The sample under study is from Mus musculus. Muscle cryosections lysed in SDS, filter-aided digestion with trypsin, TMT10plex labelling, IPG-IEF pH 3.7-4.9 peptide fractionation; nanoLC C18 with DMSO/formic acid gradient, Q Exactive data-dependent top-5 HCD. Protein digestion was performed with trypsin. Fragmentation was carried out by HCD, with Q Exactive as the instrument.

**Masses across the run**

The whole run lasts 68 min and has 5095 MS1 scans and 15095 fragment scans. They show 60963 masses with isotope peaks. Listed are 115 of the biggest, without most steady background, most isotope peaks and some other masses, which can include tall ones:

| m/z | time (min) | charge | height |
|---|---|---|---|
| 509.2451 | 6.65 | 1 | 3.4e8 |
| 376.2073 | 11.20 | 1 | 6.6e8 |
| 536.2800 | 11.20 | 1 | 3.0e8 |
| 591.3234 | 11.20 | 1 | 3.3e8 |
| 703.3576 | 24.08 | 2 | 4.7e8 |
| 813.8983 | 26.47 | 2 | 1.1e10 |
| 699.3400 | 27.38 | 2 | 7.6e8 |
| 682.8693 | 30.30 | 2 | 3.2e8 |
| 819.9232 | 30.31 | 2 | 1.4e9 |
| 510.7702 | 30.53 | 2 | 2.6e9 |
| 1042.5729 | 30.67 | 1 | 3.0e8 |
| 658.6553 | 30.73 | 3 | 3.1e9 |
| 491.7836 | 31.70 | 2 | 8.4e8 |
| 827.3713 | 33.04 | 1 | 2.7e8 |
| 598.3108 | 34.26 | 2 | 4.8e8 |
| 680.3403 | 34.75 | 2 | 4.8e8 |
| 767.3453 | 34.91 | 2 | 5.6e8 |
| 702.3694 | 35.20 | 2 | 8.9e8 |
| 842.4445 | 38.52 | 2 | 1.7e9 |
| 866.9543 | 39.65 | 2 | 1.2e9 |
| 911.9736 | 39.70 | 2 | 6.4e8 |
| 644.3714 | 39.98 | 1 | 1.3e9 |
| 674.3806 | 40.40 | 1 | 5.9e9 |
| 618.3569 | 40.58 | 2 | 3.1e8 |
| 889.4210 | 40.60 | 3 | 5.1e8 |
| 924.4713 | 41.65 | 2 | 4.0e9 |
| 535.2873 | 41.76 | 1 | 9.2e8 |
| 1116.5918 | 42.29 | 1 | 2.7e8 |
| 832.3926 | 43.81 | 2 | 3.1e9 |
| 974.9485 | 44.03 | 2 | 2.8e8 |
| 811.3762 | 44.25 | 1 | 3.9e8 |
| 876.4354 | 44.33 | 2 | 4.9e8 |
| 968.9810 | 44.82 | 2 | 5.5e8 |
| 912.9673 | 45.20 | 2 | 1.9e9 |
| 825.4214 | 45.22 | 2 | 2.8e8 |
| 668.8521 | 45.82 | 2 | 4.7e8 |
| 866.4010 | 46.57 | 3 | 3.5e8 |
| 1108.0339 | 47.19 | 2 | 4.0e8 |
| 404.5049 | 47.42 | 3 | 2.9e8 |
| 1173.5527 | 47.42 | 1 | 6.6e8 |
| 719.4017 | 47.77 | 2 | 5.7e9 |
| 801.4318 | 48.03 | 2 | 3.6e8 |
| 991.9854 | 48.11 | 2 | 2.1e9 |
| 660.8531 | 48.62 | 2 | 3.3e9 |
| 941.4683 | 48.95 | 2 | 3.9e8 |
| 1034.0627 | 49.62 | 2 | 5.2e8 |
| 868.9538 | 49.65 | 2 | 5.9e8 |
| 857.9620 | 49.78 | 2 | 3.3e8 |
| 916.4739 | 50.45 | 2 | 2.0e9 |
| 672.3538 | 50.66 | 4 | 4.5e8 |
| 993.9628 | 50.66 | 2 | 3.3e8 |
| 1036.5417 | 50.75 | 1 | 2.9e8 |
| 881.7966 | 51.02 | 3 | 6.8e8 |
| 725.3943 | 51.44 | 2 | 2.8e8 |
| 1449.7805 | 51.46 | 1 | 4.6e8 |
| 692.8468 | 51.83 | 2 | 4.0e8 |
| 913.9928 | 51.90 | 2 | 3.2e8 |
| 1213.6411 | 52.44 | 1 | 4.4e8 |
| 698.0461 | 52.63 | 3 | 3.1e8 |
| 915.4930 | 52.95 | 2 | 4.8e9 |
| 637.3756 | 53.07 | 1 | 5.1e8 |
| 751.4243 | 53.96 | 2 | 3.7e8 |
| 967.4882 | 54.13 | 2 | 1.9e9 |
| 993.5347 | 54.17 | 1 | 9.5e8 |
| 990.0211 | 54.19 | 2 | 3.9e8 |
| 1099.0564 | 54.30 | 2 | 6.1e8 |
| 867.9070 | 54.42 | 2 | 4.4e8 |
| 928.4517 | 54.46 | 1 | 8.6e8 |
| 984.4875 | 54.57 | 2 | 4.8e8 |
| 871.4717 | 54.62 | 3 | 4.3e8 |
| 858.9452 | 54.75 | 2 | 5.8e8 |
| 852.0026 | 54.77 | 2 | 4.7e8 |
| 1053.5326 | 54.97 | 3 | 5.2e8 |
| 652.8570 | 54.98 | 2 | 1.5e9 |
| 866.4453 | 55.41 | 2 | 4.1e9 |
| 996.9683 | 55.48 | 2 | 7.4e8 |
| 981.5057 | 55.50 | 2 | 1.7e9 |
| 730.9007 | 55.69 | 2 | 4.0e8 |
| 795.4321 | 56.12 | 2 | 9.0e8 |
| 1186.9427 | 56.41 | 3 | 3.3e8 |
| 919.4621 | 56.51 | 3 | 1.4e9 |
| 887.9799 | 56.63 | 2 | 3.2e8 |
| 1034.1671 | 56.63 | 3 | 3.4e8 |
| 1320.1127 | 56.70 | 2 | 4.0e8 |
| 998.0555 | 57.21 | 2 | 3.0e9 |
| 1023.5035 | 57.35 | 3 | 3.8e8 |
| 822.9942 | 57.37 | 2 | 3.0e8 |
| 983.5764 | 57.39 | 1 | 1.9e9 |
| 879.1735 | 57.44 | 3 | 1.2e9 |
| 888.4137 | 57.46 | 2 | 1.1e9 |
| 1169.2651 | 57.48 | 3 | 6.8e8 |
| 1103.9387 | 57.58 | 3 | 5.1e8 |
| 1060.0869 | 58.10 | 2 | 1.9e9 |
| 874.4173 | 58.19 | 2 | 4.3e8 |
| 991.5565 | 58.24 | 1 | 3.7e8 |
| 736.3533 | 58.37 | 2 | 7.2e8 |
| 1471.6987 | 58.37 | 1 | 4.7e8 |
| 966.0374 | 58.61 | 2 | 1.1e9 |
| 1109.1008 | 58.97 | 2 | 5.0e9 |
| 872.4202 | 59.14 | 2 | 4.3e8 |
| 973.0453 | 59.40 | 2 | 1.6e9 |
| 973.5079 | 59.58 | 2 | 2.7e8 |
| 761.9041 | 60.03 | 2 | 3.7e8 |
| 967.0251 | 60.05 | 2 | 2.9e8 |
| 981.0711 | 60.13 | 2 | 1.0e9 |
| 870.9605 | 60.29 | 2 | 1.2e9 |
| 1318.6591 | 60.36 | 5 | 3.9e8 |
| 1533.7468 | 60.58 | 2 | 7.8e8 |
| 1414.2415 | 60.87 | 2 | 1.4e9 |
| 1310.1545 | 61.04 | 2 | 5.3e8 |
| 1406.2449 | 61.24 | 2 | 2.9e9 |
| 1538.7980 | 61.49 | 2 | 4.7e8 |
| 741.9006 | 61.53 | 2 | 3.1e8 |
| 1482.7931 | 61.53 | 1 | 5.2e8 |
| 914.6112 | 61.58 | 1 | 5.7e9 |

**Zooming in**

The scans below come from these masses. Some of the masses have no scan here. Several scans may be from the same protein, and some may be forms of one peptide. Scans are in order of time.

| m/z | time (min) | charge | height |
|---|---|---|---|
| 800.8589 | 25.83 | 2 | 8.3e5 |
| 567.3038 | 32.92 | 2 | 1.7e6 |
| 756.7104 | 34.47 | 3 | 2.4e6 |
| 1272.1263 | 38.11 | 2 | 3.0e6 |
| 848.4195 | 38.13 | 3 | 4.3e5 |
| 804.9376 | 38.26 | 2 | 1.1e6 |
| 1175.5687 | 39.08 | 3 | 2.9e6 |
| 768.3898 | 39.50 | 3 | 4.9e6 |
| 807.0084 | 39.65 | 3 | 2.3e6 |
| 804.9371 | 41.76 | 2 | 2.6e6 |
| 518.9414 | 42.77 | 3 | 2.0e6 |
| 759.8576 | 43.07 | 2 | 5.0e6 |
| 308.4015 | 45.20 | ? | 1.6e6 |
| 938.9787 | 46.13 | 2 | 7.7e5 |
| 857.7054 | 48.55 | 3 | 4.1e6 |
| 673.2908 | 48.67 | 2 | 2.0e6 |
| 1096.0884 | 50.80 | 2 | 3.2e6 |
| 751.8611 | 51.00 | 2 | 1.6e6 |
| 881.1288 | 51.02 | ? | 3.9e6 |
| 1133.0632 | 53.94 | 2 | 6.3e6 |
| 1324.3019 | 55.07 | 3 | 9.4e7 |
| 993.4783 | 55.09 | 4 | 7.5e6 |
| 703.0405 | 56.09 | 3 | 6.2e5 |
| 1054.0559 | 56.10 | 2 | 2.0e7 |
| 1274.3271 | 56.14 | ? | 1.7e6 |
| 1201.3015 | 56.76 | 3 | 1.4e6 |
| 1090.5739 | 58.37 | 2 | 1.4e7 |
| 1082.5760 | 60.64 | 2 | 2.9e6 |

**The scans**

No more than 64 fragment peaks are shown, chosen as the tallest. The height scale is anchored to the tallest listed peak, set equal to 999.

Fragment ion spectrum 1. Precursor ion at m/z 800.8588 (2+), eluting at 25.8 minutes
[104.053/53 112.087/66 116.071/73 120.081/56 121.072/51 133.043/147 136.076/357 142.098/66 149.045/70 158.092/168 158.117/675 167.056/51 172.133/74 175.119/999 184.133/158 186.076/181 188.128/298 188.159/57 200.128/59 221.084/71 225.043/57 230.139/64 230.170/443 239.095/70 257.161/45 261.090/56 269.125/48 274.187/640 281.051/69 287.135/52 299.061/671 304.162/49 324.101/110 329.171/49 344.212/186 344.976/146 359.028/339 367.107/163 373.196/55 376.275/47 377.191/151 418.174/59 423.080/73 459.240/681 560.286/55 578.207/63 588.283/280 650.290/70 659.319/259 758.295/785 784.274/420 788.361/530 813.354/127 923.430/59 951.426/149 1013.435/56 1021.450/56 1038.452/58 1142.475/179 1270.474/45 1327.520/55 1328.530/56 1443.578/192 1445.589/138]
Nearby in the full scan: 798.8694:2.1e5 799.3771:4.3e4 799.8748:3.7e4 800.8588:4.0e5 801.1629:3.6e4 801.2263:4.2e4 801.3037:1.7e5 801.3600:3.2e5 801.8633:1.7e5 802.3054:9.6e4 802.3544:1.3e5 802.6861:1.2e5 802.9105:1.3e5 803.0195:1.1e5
Matched peaks: 175.119 (y1), 459.240 (b2), 274.187 (y2), 788.361 (b5), 230.170 (intact tag), 136.076 (immonium Y), 588.283 (b3), 659.319 (b4), 344.212 (b1), 1142.475 (y9), 158.092 (y1-NH3), 951.426 (b6), 133.043 (immonium C(cam)), 813.354 (y6), 650.290 (y5), 112.087 (immonium R-NH3), 923.430 (a6), 1038.452 (b7), 1328.530 (b9 isotope), 1013.435 (y8), 560.286 (a3), 1327.520 (b9), 257.161 (y2-NH3)
Possible sequences:
  (tmt)-NDEAEYSC(cam)EVR: high, 99%

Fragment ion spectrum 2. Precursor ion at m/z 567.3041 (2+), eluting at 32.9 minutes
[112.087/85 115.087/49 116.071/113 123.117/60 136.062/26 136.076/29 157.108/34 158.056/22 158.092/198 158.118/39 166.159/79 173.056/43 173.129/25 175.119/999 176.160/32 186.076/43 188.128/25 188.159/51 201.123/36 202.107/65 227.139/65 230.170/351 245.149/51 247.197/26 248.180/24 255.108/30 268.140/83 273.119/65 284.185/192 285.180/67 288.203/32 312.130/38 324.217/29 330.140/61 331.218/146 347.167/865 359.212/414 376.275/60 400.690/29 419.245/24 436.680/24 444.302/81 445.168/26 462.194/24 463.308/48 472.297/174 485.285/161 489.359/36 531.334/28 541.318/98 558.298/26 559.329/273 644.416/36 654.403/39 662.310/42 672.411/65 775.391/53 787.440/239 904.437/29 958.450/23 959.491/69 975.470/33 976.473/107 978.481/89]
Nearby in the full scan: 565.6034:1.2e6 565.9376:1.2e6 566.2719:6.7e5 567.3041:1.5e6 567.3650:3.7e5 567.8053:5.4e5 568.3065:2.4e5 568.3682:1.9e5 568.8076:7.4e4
Matched peaks: 175.119 (y1), 347.167 (y3), 359.212 (b1), 230.170 (intact tag), 559.329 (b3), 787.440 (b5), 158.092 (y1-NH3), 472.297 (b2), 331.218 (a1), 541.318 (b3-H2O), 112.087 (immonium R-NH3), 444.302 (a2), 959.491 (b7), 273.119 (y2-NH3), 672.411 (b4), 330.140 (y3-NH3), 775.391 (y7), 173.056 (internal DG), 662.310 (y6), 654.403 (b4-H2O), 644.416 (a4), 201.123 (internal IS), 157.108 (y1-H2O), 531.334 (a3), 558.298 (prec-H2O^2), 445.168 (y4-NH3), 173.129 (internal IS-CO), 462.194 (y4)
Possible sequences:
  (tmt)-EISIDGDR: high, 99%

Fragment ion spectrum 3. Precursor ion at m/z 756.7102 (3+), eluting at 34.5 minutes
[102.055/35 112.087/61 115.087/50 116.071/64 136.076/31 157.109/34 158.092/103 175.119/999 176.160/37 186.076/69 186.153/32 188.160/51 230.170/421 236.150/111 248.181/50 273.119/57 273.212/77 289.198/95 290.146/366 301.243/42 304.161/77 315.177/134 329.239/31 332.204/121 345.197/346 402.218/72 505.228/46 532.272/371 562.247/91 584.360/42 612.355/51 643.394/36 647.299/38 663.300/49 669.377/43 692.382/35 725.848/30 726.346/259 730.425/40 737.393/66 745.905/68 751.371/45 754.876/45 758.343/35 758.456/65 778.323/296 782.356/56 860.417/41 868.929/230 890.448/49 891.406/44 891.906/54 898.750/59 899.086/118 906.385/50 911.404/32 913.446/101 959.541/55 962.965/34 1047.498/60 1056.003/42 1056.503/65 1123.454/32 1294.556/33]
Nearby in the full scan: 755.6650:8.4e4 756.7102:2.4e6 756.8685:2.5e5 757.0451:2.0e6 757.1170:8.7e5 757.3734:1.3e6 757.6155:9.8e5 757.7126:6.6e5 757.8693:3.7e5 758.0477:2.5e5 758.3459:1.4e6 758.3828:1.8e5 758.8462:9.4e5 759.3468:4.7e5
Matched peaks: 175.119 (y1), 230.170 (intact tag), 532.272 (y4), 290.146 (y2), 345.197 (b1), 778.323 (b5), 868.929 (b12^2), 158.092 (y1-NH3), 562.247 (b3), 745.905 (y11^2), 737.393 (y11-NH3^2), 112.087 (immonium R-NH3), 1047.498 (b15^2), 273.119 (y2-NH3), 906.385 (b6), 663.300 (b4), 505.228 (b2), 754.876 (b10^2), 860.417 (b12-NH3^2), 647.299 (y5), 643.394 (internal GK(tmt)LD), 102.055 (immonium E), 157.109 (y1-H2O)
Possible sequences:
  (tmt)-DC(cam)GTDQTSGK(tmt)LDIEDR: high, 99%

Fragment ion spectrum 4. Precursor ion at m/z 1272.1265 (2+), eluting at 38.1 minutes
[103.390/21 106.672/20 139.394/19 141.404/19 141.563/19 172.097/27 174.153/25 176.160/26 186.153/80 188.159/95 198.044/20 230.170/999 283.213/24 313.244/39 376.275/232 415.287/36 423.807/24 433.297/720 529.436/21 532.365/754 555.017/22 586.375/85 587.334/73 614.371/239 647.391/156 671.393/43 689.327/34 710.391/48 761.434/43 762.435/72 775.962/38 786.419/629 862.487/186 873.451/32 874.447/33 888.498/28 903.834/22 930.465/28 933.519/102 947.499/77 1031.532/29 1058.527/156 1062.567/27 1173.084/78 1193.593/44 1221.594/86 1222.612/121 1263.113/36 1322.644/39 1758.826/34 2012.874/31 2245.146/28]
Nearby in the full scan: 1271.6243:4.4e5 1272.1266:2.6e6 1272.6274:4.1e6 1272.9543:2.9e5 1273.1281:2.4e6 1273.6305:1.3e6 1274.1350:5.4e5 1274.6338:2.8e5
Matched peaks: 230.170 (intact tag), 532.365 (y3), 433.297 (y2), 786.419 (b5), 614.371 (b3), 376.275 (y1), 862.487 (y6), 647.391 (y4), 1058.527 (b8), 933.519 (y7), 1221.594 (b9), 586.375 (a3), 1193.593 (a9), 671.393 (b4), 761.434 (y5), 1322.644 (b10), 415.287 (y2-H2O), 1263.113 (prec-H2O^2), 874.447 (b6 isotope), 873.451 (b6), 930.465 (b7)
Possible sequences:
  (tmt)-VGK(succ)GDSGQYTC(cam)QATNDVGK(tmt): fairly high, 90%

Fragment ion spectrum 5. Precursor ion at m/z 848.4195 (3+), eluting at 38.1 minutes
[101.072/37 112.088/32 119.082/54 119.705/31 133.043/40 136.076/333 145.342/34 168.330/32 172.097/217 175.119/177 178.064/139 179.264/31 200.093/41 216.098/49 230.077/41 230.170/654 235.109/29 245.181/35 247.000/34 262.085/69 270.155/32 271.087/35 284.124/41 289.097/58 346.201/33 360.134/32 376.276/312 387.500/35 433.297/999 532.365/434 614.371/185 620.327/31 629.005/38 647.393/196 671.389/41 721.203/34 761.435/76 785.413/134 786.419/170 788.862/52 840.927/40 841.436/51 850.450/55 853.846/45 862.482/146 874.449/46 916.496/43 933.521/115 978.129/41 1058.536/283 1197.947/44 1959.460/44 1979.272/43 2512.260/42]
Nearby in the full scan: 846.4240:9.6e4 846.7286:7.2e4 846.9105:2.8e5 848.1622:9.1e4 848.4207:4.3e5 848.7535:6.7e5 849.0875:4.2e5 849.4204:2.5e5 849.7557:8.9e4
The same neutral mass as scan 4, in a different charge state and at about the same time. Recurring here: scan 4's b8, y1, y2, y3, y4, y5, y6 and y7.
Matched peaks: 433.297 (y2), 230.170 (intact tag), 532.365 (y3), 136.076 (immonium Y), 376.276 (y1), 1058.536 (b8), 647.393 (y4), 614.371 (b3), 786.419 (b5), 862.482 (y6), 933.521 (y7), 761.435 (y5), 262.085 (internal TC(cam)), 289.097 (internal C(cam)Q), 216.098 (internal TN), 916.496 (y7-NH3), 230.077 (internal ND), 671.389 (b4), 133.043 (immonium C(cam)), 101.072 (immonium Q), 360.134 (internal C(cam)QA)
Possible sequences:
  (tmt)-VGK(succ)GDSGQYTC(cam)QATNDVGK(tmt): fairly high, 90%

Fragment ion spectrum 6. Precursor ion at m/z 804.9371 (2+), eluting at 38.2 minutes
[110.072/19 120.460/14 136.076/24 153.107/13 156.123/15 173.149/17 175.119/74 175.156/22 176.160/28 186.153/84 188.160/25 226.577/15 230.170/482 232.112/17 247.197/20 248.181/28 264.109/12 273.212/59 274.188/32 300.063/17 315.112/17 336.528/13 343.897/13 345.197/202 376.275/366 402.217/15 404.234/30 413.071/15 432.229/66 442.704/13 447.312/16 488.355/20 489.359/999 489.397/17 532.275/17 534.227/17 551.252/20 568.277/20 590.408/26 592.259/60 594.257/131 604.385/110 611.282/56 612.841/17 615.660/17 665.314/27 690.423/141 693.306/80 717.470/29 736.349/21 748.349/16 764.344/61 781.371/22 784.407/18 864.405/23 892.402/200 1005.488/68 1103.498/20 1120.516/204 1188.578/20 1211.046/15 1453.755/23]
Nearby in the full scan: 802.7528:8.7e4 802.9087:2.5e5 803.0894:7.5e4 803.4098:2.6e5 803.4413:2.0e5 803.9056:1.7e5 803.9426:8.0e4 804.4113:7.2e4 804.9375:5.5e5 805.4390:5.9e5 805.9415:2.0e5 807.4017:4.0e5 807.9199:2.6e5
Matched peaks: 489.359 (y2), 230.170 (intact tag), 376.275 (y1), 1120.516 (b8), 345.197 (b1), 892.402 (b6), 604.385 (y3), 693.306 (b4), 1005.488 (b7), 432.229 (b2), 764.344 (b5), 592.259 (b3), 404.234 (a2), 717.470 (y4), 665.314 (a4), 864.405 (a6), 736.349 (a5)
Possible sequences:
  (tmt)-DSC(cam)TAQLN(deam)IK(tmt): high, 99%

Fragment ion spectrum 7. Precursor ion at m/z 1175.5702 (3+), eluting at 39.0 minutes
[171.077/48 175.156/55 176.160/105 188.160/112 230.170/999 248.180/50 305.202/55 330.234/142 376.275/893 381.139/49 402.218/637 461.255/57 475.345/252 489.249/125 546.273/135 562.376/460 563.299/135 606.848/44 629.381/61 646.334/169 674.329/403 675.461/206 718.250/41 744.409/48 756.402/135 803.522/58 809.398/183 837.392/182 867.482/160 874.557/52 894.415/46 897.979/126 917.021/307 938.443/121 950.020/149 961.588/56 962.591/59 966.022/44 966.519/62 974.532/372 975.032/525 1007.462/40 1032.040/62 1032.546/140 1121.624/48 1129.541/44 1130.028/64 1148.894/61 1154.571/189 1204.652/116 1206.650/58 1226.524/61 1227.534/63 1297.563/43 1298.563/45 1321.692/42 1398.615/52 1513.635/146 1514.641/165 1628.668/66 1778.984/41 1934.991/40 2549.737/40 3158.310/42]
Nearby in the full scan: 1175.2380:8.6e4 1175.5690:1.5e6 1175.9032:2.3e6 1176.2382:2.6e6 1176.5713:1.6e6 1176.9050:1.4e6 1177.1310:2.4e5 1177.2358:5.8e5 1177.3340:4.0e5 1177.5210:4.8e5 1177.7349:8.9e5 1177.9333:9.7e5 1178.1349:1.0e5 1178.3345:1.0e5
Matched peaks: 230.170 (intact tag), 376.275 (y1), 402.218 (b2), 562.376 (y3), 674.329 (b5), 475.345 (y2), 675.461 (y4), 809.398 (a6), 837.392 (b6), 646.334 (a5), 1514.641 (b12 isotope), 1513.635 (b12), 546.273 (b4), 489.249 (b3), 938.443 (b7), 1204.652 (y9-CH4SO), 1628.668 (b13), 1227.534 (b9 isotope), 1226.524 (b9), 629.381 (internal DVGK(tmt)), 962.591 (y7 isotope), 803.522 (y5), 461.255 (a3), 961.588 (y7), 874.557 (y6), 1398.615 (b11), 1121.624 (y8), 1298.563 (b10 isotope), 1297.563 (b10)
Possible sequences:
  (tmt)-GDSGQYTC(cam)QATN(deam)DVGK(tmt)DM(ox)C(cam)SAQLSVK(tmt): fairly high, 90%

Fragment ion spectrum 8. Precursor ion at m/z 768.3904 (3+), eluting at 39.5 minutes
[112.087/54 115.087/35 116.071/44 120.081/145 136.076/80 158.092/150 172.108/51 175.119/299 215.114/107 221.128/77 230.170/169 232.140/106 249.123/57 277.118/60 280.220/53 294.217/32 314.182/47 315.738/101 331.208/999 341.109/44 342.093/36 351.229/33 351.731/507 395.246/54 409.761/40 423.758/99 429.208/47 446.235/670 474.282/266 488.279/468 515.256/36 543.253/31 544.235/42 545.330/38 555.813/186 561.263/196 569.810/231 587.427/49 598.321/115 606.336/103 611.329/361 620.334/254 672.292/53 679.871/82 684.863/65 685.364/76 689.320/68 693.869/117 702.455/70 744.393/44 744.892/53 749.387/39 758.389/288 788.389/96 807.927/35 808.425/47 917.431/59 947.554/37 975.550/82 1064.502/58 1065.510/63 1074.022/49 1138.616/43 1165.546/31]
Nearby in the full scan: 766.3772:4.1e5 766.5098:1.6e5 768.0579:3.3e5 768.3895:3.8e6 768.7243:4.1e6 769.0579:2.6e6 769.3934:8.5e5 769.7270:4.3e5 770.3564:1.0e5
Matched peaks: 331.208 (y3), 446.235 (y4), 351.731 (b2^2), 488.279 (b5^2), 611.329 (b7-H2O^2), 175.119 (y1), 758.389 (b9^2), 620.334 (b7^2), 569.810 (b6^2), 561.263 (y5), 230.170 (intact tag), 158.092 (y1-NH3), 120.081 (immonium F), 693.869 (b8^2), 215.114 (y2-NH3), 232.140 (y2), 423.758 (b4^2), 788.389 (y7), 975.550 (b5), 136.076 (immonium Y), 221.128 (internal TF-CO), 685.364 (b8-H2O^2 isotope), 702.455 (b2), 689.320 (y6), 684.863 (b8-H2O^2), 1065.510 (y9 isotope), 277.118 (internal FE), 917.431 (y8), 1064.502 (y9), 249.123 (internal TF), 395.246 (b3^2), 112.087 (immonium R-NH3), 672.292 (y6-NH3), 587.427 (b1), 314.182 (y3-NH3), 429.208 (y4-NH3), 808.425 (b10^2 isotope), 1138.616 (b6), 544.235 (y5-NH3), 749.387 (b9-H2O^2), 947.554 (a5), 807.927 (b10^2), 294.217 (b1^2), 543.253 (y5-H2O), 1165.546 (y10)
Possible sequences:
  (tmt)-K(tmt)DSGEYTFEVQN(deam)DVGR: high, 99%

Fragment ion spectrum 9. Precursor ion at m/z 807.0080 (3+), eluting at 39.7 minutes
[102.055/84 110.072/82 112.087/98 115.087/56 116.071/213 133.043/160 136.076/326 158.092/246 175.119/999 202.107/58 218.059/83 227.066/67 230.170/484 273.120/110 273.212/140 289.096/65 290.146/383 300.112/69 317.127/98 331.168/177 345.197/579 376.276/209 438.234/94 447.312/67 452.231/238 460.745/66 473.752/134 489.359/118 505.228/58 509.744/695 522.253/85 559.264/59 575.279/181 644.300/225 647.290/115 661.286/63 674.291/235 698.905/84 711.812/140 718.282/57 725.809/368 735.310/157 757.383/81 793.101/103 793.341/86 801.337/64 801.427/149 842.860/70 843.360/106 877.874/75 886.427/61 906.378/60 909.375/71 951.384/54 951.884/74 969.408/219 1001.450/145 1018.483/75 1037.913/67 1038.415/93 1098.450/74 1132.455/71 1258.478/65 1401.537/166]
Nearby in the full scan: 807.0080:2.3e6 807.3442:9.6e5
Matched peaks: 175.119 (y1), 509.744 (b6^2), 345.197 (b1), 230.170 (intact tag), 290.146 (y2), 725.809 (b9^2), 136.076 (immonium Y), 158.092 (y1-NH3), 452.231 (b5^2), 644.300 (b3-NH3), 969.408 (y8), 575.279 (y5), 331.168 (b3^2), 1401.537 (y11), 133.043 (immonium C(cam)), 735.310 (y6), 1001.450 (b6-NH3), 273.120 (y2-NH3), 843.360 (b11^2 isotope), 317.127 (internal C(cam)GV), 112.087 (immonium R-NH3), 1038.415 (y16^2 isotope), 102.055 (immonium E), 218.059 (internal C(cam)G), 757.383 (b4-NH3), 1018.483 (b6), 951.884 (b13^2 isotope), 1098.450 (y9), 842.860 (b11^2), 1037.913 (y16^2), 1258.478 (y10), 289.096 (internal AC(cam)G), 801.337 (prec-NH3^3), 661.286 (b8^2), 886.427 (b5-NH3), 559.264 (internal C(cam)RLE), 505.228 (b2), 718.282 (y6-NH3), 951.384 (b13^2)
Possible sequences:
  (tmt)-DC(cam)RLEDE(me)C(cam)EYAC(cam)GVEDR: fairly high, 90%

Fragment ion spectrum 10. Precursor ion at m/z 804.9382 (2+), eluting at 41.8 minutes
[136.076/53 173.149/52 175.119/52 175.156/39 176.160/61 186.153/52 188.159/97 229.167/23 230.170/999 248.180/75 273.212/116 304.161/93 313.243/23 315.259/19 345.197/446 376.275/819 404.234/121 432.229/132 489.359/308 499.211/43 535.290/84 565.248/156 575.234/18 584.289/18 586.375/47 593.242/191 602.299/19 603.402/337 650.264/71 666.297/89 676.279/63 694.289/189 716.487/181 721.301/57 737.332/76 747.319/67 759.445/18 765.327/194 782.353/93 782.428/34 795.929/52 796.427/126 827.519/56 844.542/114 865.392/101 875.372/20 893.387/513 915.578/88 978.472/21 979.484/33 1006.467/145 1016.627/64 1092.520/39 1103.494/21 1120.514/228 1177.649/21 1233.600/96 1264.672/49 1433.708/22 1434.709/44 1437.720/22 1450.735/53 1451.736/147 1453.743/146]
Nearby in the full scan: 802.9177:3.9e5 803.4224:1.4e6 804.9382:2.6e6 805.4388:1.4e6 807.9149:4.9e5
Matched peaks: nothing assigned
Possible sequences: unidentified

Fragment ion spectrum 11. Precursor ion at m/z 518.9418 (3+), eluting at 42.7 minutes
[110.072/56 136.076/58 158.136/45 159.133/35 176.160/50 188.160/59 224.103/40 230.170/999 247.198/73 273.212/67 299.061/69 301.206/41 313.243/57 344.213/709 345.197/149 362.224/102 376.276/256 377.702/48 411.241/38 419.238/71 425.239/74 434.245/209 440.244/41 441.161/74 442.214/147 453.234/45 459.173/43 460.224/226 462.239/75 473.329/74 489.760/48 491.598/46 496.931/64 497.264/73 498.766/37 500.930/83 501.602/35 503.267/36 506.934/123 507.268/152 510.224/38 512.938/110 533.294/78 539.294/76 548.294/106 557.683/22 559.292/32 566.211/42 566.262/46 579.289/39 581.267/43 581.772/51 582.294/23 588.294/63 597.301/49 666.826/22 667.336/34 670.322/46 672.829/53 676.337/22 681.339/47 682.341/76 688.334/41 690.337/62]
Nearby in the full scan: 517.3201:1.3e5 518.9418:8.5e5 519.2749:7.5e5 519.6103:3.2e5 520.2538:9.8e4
Matched peaks: nothing assigned
Possible sequences: none found

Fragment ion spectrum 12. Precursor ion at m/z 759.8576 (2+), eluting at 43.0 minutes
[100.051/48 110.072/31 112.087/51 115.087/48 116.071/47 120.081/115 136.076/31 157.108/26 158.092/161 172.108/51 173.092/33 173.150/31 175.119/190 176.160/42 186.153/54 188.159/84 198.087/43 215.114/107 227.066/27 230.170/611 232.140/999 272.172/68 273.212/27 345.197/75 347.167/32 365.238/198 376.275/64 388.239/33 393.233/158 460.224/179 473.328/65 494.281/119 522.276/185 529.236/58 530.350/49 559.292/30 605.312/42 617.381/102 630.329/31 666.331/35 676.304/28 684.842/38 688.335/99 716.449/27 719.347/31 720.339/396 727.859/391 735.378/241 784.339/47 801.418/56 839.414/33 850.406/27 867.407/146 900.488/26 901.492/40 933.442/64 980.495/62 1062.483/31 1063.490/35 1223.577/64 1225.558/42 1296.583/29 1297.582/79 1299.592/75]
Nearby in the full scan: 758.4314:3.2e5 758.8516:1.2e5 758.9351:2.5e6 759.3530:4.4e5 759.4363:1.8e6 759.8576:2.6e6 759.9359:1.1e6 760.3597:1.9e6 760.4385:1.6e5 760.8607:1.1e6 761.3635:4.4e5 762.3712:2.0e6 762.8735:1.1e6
Matched peaks: 232.140 (y2), 230.170 (intact tag), 720.339 (b4-CH4SO), 727.859 (prec-CH4SO^2), 735.378 (y6), 365.238 (a1), 175.119 (y1), 522.276 (b2), 158.092 (y1-NH3), 393.233 (b1), 867.407 (b5-CH4SO), 494.281 (a2), 120.081 (immonium F), 215.114 (y2-NH3), 1223.577 (b8-CH4SO), 933.442 (y8-CH4SO), 980.495 (b6-CH4SO), 112.087 (immonium R-NH3), 784.339 (b4), 605.312 (b3-CH4SO), 1063.490 (y9-CH4SO isotope), 347.167 (y3), 136.076 (immonium Y), 1062.483 (y9-CH4SO), 850.406 (y7), 157.108 (y1-H2O)
Possible sequences:
  (tmt)-YQ(deam)M(ox)DFLQDGR: high, 99%

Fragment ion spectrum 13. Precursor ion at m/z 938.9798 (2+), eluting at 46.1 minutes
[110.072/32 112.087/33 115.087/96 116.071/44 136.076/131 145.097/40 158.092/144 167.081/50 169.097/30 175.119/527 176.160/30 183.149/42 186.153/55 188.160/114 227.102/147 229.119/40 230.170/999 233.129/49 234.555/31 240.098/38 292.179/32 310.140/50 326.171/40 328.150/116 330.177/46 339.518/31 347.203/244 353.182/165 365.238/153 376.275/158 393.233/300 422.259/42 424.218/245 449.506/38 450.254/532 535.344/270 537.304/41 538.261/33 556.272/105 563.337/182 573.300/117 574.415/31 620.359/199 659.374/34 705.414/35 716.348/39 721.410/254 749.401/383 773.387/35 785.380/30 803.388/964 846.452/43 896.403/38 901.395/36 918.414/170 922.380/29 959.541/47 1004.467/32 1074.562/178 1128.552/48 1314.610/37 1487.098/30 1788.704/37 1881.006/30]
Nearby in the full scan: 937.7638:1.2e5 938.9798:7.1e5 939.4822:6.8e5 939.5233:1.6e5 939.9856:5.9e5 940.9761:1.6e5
Matched peaks: 230.170 (intact tag), 803.388 (y7), 450.254 (b2), 175.119 (y1), 749.401 (b5), 393.233 (b1), 535.344 (a3), 721.410 (a5), 347.203 (y3), 620.359 (b4), 563.337 (b3), 1074.562 (b8), 918.414 (y8), 365.238 (a1), 227.102 (internal EP), 158.092 (y1-NH3), 136.076 (immonium Y), 573.300 (y5), 328.150 (internal SE(me)P), 556.272 (y5-NH3), 310.140 (internal SE(me)P-H2O), 1128.552 (y10), 959.541 (b7), 330.177 (y3-NH3), 846.452 (b6), 422.259 (a2), 326.171 (internal PLD), 229.119 (internal LD), 1314.610 (y12), 901.395 (y8-NH3), 112.087 (immonium R-NH3), 785.380 (y7-H2O)
Possible sequences:
  (tmt)-YGIGEPLDSE(me)PETAR: fairly high, 90%

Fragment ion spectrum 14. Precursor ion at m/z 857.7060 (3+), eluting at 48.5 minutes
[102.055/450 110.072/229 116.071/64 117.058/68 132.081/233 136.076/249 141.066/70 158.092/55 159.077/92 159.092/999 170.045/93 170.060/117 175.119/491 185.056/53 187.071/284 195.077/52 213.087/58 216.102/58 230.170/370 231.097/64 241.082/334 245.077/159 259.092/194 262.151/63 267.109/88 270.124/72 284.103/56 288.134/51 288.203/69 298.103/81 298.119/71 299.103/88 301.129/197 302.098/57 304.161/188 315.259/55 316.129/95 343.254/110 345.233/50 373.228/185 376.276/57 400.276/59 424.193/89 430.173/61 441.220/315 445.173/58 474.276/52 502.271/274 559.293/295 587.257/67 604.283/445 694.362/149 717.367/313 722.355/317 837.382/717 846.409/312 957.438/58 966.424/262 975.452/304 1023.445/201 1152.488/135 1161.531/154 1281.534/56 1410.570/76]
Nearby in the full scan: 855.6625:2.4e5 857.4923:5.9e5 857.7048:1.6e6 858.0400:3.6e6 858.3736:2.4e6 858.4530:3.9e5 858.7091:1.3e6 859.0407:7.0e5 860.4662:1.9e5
Matched peaks: 159.092 (immonium W), 837.382 (b5), 175.119 (y1), 102.055 (immonium E), 604.283 (y4), 230.170 (intact tag), 241.082 (internal EE-H2O), 722.355 (b4), 441.220 (y3), 717.367 (y5), 846.409 (y6), 975.452 (y7), 559.293 (b3), 187.071 (internal EG), 502.271 (b2), 966.424 (b6), 136.076 (immonium Y), 110.072 (immonium H), 1023.445 (b7), 301.129 (internal YH), 259.092 (internal EE), 304.161 (y2), 373.228 (b1), 245.077 (internal DE), 1161.531 (y8), 694.362 (a4), 1152.488 (b8), 316.129 (internal EW), 159.077 (internal EG-CO), 424.193 (y3-NH3), 267.109 (internal HE), 1410.570 (b10), 298.119 (internal EW-H2O), 587.257 (y4-NH3), 231.097 (internal EE-CO), 430.173 (internal YHE), 445.173 (internal EEW), 957.438 (y7-H2O), 302.098 (internal DEG), 1281.534 (b9), 158.092 (y1-NH3), 474.276 (a2), 288.134 (internal EW-CO), 345.233 (a1)
Possible sequences:
  (tmt)-E(me)EGYDEGEEEWEEIYHER: fairly high, 90%

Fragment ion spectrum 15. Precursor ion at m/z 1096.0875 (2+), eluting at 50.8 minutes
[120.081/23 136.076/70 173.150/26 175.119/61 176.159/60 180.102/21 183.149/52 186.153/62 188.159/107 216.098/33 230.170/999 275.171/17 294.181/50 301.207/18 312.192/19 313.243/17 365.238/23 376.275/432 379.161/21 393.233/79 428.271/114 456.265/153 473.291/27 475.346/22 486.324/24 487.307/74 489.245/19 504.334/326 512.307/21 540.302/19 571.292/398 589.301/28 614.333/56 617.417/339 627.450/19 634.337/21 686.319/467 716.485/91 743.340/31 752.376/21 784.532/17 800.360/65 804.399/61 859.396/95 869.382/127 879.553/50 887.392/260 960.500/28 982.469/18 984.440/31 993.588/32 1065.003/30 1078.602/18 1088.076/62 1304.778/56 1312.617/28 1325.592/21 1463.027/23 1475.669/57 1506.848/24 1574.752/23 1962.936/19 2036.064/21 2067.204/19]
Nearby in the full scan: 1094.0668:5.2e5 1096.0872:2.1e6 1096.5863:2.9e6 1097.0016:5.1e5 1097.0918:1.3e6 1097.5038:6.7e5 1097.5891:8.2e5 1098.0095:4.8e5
Matched peaks: 230.170 (intact tag), 686.319 (b4), 376.275 (y1), 571.292 (b3), 617.417 (y3), 504.334 (y2), 887.392 (b7), 456.265 (b2), 869.382 (b7-H2O), 428.271 (a2), 859.396 (a7), 716.485 (y4), 487.307 (y2-NH3), 136.076 (immonium Y), 800.360 (b6), 1304.778 (y9), 879.553 (y5), 294.181 (internal PIT-H2O), 216.098 (internal TN), 993.588 (y6), 984.440 (b8), 743.340 (b5), 589.301 (internal PITNY), 1312.617 (b11), 486.324 (y2-H2O), 1574.752 (b13), 379.161 (internal TNY), 312.192 (internal PIT)
Possible sequences:
  (tmt)-PEDDGGSPITNYVIQK(tmt): high, 99%

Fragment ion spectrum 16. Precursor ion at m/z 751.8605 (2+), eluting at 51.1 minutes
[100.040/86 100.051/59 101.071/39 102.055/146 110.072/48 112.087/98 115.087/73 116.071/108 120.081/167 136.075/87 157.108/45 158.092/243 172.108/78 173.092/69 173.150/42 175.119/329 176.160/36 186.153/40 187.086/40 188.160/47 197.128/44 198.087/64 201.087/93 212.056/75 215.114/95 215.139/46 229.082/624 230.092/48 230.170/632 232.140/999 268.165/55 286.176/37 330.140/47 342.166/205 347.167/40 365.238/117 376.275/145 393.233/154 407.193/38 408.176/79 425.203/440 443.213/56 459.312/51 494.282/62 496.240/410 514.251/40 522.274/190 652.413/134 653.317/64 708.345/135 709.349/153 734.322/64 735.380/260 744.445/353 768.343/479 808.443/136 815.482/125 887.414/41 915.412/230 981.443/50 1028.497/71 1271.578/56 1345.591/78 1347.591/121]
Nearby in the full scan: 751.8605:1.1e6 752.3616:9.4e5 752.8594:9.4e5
Compared with scan 12, this peptide measures about 15.99 Da lighter. Recurring here: that scan's b1, b2, y1, y2, y3 and y6. Moved by the same mass: that scan's b4 to 768.343.
Matched peaks: 232.140 (y2), 230.170 (intact tag), 768.343 (b4), 175.119 (y1), 735.380 (y6), 158.092 (y1-NH3), 915.412 (b5), 522.274 (b2), 120.081 (immonium F), 393.233 (b1), 365.238 (a1), 112.087 (immonium R-NH3), 215.114 (y2-NH3), 136.075 (immonium Y), 1028.497 (b6), 653.317 (b3), 494.282 (a2), 1271.578 (b8), 981.443 (y8), 330.140 (y3-NH3), 157.108 (y1-H2O), 887.414 (a5), 347.167 (y3), 101.071 (immonium Q)
Possible sequences:
  (tmt)-YQ(deam)MDFLQDGR: high, 99%

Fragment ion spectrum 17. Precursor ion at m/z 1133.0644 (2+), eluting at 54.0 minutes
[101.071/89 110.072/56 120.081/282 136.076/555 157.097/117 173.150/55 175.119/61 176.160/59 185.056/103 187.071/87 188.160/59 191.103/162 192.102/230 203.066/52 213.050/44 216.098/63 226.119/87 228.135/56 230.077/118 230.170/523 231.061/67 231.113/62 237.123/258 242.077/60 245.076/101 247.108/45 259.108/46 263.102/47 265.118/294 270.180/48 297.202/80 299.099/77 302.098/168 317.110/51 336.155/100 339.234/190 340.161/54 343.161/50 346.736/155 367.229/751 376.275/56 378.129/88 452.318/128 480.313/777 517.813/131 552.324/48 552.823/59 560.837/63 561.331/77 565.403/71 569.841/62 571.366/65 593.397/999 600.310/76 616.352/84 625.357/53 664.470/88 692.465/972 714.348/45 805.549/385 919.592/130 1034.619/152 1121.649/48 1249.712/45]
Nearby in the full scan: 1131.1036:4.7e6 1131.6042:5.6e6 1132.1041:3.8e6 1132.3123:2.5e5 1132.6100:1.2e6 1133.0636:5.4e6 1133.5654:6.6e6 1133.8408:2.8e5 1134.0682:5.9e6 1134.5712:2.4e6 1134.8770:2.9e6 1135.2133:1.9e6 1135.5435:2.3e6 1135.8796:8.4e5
Matched peaks: 593.397 (b3), 692.465 (b4), 480.313 (b2), 367.229 (b1), 136.076 (immonium Y), 230.170 (intact tag), 805.549 (b5), 265.118 (internal YT), 120.081 (immonium F), 237.123 (internal YT-CO), 339.234 (a1), 302.098 (internal DEG), 191.103 (y2), 1034.619 (b7), 919.592 (b6), 452.318 (a2), 230.077 (internal ND), 157.097 (internal GV), 185.056 (internal DS-H2O), 245.076 (internal DE), 336.155 (y3-H2O), 101.071 (immonium Q), 664.470 (a4), 378.129 (internal FDD), 187.071 (internal EG), 616.352 (b9-H2O^2), 299.099 (internal NDS-H2O), 565.403 (a3), 231.061 (internal DD), 216.098 (internal SQ), 110.072 (immonium H), 228.135 (internal IN), 625.357 (b9^2), 203.066 (internal DS), 317.110 (internal NDS), 343.161 (internal IND), 1121.649 (b8), 263.102 (internal FD), 247.108 (internal YT-H2O), 1249.712 (b9)
Possible sequences:
  (tmt)-HILVINDSQFDDEGVYTA: high, 99%

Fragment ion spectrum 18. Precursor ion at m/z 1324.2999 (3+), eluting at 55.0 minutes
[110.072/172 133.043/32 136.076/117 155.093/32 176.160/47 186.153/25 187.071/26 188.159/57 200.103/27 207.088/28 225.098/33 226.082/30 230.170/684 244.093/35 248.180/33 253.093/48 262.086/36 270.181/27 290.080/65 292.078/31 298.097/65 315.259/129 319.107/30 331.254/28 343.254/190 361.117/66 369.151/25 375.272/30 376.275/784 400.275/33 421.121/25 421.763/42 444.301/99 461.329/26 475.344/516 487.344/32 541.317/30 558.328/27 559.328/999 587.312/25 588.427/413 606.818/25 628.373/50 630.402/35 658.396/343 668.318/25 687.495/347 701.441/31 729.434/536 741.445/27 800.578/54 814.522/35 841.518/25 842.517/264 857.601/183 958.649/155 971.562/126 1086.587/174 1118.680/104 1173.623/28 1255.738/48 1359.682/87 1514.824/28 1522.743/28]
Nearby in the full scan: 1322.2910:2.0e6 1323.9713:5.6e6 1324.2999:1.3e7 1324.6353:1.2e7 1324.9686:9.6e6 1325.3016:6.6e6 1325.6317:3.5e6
Matched peaks: 559.328 (b3), 376.275 (y1), 230.170 (intact tag), 729.434 (b5), 475.344 (y2), 588.427 (y3), 687.495 (y4), 658.396 (b4), 842.517 (b6), 343.254 (b1), 857.601 (y6), 1086.587 (b8), 110.072 (immonium H), 958.649 (y7), 315.259 (a1), 971.562 (b7), 136.076 (immonium Y), 1118.680 (y8), 444.301 (b2), 1359.682 (b11), 361.117 (internal C(cam)EA), 298.097 (internal HC(cam)), 290.080 (internal C(cam)E), 800.578 (y5), 628.373 (y9^2), 253.093 (internal DH), 1255.738 (y9), 262.086 (internal C(cam)T), 814.522 (a6), 244.093 (internal NE), 630.402 (a4), 225.098 (internal DH-CO), 133.043 (immonium C(cam)), 292.078 (internal MC(cam)), 701.441 (a5), 541.317 (b3-H2O), 226.082 (internal NE-H2O), 319.107 (internal C(cam)TG), 1173.623 (b9), 1522.743 (b12), 1514.824 (y12), 200.103 (internal AQ), 270.181 (internal GIV), 187.071 (internal GE), 421.121 (internal MC(cam)E)
Possible sequences:
  (tmt)-LTDVAIEDSGEYMC(cam)EAQNEAGSDHC(cam)TGIVIVK(tmt) as its M+1 isotope: medium, 70%
  (tmt)-LTDVAIEDSGEYMC(cam)EAQN(deam)EAGSDHC(cam)TGIVIVK(tmt): very low, 25%
  (tmt)-LTDVAIEDSGEYMC(cam)EAQ(deam)NEAGSDHC(cam)TGIVIVK(tmt): very low, 5%
A deamidated peptide is hard to tell from a heavier isotope of the unmodified one.

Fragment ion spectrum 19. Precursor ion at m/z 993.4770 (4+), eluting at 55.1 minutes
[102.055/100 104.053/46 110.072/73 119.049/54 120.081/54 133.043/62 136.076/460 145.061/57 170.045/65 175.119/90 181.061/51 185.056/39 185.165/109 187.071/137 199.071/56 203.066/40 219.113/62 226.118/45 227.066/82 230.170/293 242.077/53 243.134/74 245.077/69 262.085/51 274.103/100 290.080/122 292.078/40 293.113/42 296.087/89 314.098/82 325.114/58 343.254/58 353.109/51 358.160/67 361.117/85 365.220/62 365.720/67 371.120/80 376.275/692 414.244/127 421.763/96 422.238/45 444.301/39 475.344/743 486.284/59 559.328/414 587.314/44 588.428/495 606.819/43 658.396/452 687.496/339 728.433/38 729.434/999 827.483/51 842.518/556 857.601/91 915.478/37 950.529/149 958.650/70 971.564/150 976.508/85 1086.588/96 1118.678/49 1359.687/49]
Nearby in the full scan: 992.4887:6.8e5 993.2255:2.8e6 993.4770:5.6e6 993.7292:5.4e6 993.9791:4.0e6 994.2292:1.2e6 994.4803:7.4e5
Matched peaks: 729.434 (b5), 475.344 (y2), 376.275 (y1), 842.518 (b6), 588.428 (y3), 136.076 (immonium Y), 658.396 (b4), 559.328 (b3), 687.496 (y4), 230.170 (intact tag), 971.564 (b7), 187.071 (internal GE), 290.080 (internal C(cam)E), 274.103 (internal SGE), 102.055 (immonium E), 1086.588 (b8), 857.601 (y6), 361.117 (internal C(cam)EA), 227.066 (internal ED-H2O), 243.134 (internal IE), 110.072 (immonium H), 958.650 (y7), 245.077 (internal ED), 358.160 (internal IED), 133.043 (immonium C(cam)), 343.254 (b1), 145.061 (internal SG), 262.085 (internal C(cam)T), 1359.687 (b11), 1118.678 (y8), 104.053 (immonium M), 293.113 (internal EY), 203.066 (internal DS), 292.078 (internal MC(cam)), 185.056 (internal DS-H2O), 444.301 (b2)
Possible sequences:
  (tmt)-LTDVAIEDSGEYMC(cam)EAQNEAGSDHC(cam)TGIVIVK(tmt) as its M+1 isotope: medium, 75%
  (tmt)-LTDVAIEDSGEYMC(cam)EAQN(deam)EAGSDHC(cam)TGIVIVK(tmt): very low, 20%
A deamidated peptide is hard to tell from a heavier isotope of the unmodified one.

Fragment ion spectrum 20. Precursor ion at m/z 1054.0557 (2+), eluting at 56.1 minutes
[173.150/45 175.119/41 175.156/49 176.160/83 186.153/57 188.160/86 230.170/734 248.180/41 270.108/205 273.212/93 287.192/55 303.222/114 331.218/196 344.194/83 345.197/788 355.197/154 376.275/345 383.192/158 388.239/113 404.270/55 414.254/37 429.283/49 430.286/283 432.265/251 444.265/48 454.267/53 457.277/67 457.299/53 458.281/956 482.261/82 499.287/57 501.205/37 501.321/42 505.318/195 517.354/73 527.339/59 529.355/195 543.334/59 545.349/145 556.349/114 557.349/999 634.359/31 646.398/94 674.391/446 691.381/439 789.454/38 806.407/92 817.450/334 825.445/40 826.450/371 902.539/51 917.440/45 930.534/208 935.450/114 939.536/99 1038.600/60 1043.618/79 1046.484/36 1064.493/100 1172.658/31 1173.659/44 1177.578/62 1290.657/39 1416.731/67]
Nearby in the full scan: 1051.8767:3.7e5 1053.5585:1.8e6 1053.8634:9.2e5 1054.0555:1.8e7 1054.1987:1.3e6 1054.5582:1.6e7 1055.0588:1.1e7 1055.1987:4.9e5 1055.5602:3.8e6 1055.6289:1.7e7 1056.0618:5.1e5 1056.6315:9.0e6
Matched peaks: 230.170 (intact tag), 674.391 (b4), 691.381 (y4), 376.275 (y1), 817.450 (b5), 432.265 (b2), 930.534 (b6), 331.218 (b1), 505.318 (y2), 545.349 (b3), 303.222 (a1), 935.450 (y6), 1064.493 (y7), 646.398 (a4), 806.407 (y5), 1043.618 (b7), 517.354 (a3), 1416.731 (b10), 1177.578 (y8), 527.339 (b3-H2O), 404.270 (a2), 902.539 (a6), 917.440 (y6-H2O), 1173.659 (b8 isotope), 1290.657 (y9), 789.454 (a5), 414.254 (b2-H2O), 1046.484 (y7-H2O), 1172.658 (b8), 634.359 (y3)
Possible sequences:
  (tmt)-TTLEE(me)LLEEDGEEK(tmt): fairly high, 90%

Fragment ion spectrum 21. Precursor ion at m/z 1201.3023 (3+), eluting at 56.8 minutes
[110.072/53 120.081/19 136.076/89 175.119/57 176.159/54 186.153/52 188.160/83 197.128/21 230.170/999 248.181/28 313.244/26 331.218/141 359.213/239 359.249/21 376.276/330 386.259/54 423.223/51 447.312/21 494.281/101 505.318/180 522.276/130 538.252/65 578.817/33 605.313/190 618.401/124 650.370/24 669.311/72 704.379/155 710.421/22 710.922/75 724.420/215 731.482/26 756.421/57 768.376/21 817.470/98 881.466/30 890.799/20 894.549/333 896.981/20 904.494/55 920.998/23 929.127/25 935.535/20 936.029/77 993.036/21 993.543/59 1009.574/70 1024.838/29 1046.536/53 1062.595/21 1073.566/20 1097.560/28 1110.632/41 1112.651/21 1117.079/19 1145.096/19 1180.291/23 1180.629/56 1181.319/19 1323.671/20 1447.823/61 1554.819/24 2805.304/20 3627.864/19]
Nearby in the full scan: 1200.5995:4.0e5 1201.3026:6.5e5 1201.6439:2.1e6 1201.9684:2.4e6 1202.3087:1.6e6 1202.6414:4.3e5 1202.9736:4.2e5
Matched peaks: 230.170 (intact tag), 894.549 (y5), 376.276 (y1), 359.213 (b1), 605.313 (b3-CH4SO), 505.318 (y2), 704.379 (b4-CH4SO), 331.218 (a1), 522.276 (b2), 618.401 (y3), 494.281 (a2), 817.470 (b5-CH4SO), 136.076 (immonium Y), 669.311 (b3), 1009.574 (y6), 538.252 (internal PPLDD), 756.421 (b8^2), 904.494 (b6-CH4SO), 423.223 (internal PPLD), 1110.632 (y7), 881.466 (b5), 731.482 (y4), 768.376 (b4), 359.249 (y1-NH3)
Possible sequences:
  (tmt)-EYM(ox)VISWK(tmt)PPLDDGGSEITN(deam)YIIEK(tmt): high, 99%

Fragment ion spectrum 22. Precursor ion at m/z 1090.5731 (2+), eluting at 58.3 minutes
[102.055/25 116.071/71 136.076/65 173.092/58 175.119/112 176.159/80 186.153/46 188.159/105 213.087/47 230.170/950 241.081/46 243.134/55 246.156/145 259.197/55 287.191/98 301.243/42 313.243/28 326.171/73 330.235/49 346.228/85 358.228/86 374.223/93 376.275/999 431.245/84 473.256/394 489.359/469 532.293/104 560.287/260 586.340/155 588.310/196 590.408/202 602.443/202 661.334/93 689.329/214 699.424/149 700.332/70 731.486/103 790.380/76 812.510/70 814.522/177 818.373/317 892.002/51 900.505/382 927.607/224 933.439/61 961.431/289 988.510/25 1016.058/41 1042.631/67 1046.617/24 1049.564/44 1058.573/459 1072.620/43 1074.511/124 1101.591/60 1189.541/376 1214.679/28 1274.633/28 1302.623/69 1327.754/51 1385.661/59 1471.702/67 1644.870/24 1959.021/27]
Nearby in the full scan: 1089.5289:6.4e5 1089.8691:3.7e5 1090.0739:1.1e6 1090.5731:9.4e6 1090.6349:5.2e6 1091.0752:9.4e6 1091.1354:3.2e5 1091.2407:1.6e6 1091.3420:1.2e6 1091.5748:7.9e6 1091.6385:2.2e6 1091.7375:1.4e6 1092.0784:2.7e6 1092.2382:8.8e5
Matched peaks: 376.275 (y1), 230.170 (intact tag), 489.359 (y2), 1058.573 (prec-CH4SO^2), 1189.541 (b9), 818.373 (b6), 961.431 (b7), 560.287 (b4), 927.607 (y6-CH4SO), 689.329 (b5), 602.443 (y3), 814.522 (y5-CH4SO), 1074.511 (b8), 532.293 (a4), 731.486 (y4), 287.191 (b1), 661.334 (a5), 374.223 (b2), 346.228 (a2), 431.245 (b3), 790.380 (a6), 1302.623 (b10), 1042.631 (y7-CH4SO), 933.439 (a7), 1385.661 (b11-CH4SO), 259.197 (a1), 243.134 (internal EL), 1274.633 (a10), 102.055 (immonium E)
Possible sequences:
  (tmt)-GSGEEEE(me)IDIM(ox)ELLK(tmt): fairly high, 90%

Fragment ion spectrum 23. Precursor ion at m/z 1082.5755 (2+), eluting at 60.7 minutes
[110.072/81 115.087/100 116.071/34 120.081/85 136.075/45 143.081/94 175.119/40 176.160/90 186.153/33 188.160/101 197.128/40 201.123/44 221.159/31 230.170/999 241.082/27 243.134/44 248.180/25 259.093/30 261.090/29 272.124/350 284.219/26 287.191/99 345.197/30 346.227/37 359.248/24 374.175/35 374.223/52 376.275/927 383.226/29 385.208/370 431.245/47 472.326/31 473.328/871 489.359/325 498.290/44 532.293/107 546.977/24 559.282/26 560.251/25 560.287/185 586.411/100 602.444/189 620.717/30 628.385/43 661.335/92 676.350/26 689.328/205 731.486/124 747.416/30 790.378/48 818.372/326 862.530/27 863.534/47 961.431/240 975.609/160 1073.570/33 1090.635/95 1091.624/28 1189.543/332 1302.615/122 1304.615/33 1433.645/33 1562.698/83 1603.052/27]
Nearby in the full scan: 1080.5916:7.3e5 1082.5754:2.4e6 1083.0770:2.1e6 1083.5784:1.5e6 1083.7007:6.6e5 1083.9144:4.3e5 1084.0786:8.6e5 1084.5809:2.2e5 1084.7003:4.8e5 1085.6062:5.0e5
Relative to scan 22, this peptide measures about 16.00 Da lighter. Recurring here: scan 22's b6, b7, b9, b10, y1, y2, y3 and y4.
Matched peaks: 230.170 (intact tag), 376.275 (y1), 1189.543 (b9), 818.372 (b6), 489.359 (y2), 961.431 (b7), 689.328 (b5), 602.444 (y3), 560.287 (b4), 975.609 (y6), 731.486 (y4), 1302.615 (b10), 532.293 (a4), 287.191 (b1), 1090.635 (y7), 661.335 (a5), 1562.698 (b12), 374.223 (b2), 790.378 (a6), 431.245 (b3), 243.134 (internal EL), 346.227 (a2), 374.175 (internal IME), 1073.570 (prec-H2O^2), 259.093 (internal EE), 261.090 (internal ME), 862.530 (y5), 241.082 (internal EE-H2O), 359.248 (y1-NH3)
Possible sequences:
  (tmt)-GSGEEEE(me)IDIMELLK(tmt): fairly high, 90%

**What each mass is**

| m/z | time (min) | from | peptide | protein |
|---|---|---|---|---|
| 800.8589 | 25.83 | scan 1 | (tmt)-NDEAEYSC(cam)EVR | Ttn |
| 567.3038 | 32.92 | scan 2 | (tmt)-EISIDGDR | Ttn |
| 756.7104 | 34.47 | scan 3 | (tmt)-DC(cam)GTDQTSGK(tmt)LDIEDR | Ttn |
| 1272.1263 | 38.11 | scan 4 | (tmt)-VGK(succ)GDSGQYTC(cam)QATNDVGK(tmt) | Ttn |
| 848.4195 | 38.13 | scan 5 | (tmt)-VGK(succ)GDSGQYTC(cam)QATNDVGK(tmt) | Ttn |
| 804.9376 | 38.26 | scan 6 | (tmt)-DSC(cam)TAQLN(deam)IK(tmt) | Ttn |
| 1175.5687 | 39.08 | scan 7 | (tmt)-GDSGQYTC(cam)QATN(deam)DVGK(tmt)DM(ox)C(cam)SAQLSVK(tmt) | Ttn |
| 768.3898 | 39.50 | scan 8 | (tmt)-K(tmt)DSGEYTFEVQN(deam)DVGR | Ttn |
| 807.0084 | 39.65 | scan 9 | (tmt)-DC(cam)RLEDE(me)C(cam)EYAC(cam)GVEDR | Ttn |
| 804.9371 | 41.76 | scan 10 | unassigned | - |
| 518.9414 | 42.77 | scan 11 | unassigned | - |
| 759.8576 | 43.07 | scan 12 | (tmt)-YQ(deam)M(ox)DFLQDGR | Ttn |
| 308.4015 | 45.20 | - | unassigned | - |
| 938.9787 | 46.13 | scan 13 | (tmt)-YGIGEPLDSE(me)PETAR | Ttn |
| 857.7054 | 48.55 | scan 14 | (tmt)-E(me)EGYDEGEEEWEEIYHER | Ttn |
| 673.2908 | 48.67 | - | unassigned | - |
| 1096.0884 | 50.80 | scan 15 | (tmt)-PEDDGGSPITNYVIQK(tmt) | Ttn |
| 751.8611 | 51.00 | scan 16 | (tmt)-YQ(deam)MDFLQDGR | Ttn |
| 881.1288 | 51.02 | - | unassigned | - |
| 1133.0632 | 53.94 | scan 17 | (tmt)-HILVINDSQFDDEGVYTA | Ttn |
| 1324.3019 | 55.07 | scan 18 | (tmt)-LTDVAIEDSGEYMC(cam)EAQNEAGSDHC(cam)TGIVIVK(tmt) as its M+1 isotope (uncertain) | Ttn |
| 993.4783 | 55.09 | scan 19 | (tmt)-LTDVAIEDSGEYMC(cam)EAQNEAGSDHC(cam)TGIVIVK(tmt) as its M+1 isotope (uncertain) | Ttn |
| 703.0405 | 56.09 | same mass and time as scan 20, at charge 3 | (tmt)-TTLEE(me)LLEEDGEEK(tmt) | Ttn |
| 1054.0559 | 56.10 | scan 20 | (tmt)-TTLEE(me)LLEEDGEEK(tmt) | Ttn |
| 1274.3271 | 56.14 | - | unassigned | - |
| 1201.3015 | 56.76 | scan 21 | (tmt)-EYM(ox)VISWK(tmt)PPLDDGGSEITN(deam)YIIEK(tmt) | Ttn |
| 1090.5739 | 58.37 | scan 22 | (tmt)-GSGEEEE(me)IDIM(ox)ELLK(tmt) | Ttn |
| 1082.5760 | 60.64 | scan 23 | (tmt)-GSGEEEE(me)IDIMELLK(tmt) | Ttn |

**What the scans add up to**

- Scans 1, 2, 3, 4, 5, 6, 7, 8, 9, 12, 13, 14, 15, 16, 17, 18, 19, 20, 21, 22 and 23: 17 peptides of Titin (Ttn, A2ASS6). These scans cover residues 1267-1280, 1339-1348, 5247-5278, 5532-5547, 7221-7249, 9122-9131, 9458-9472, 9592-9599, 10017-10034, 13328-13345, 13879-13894, 14227-14237, 14672-14688, 18086-18100, 18429-18444 and 18716-18740 of its 35213 residues.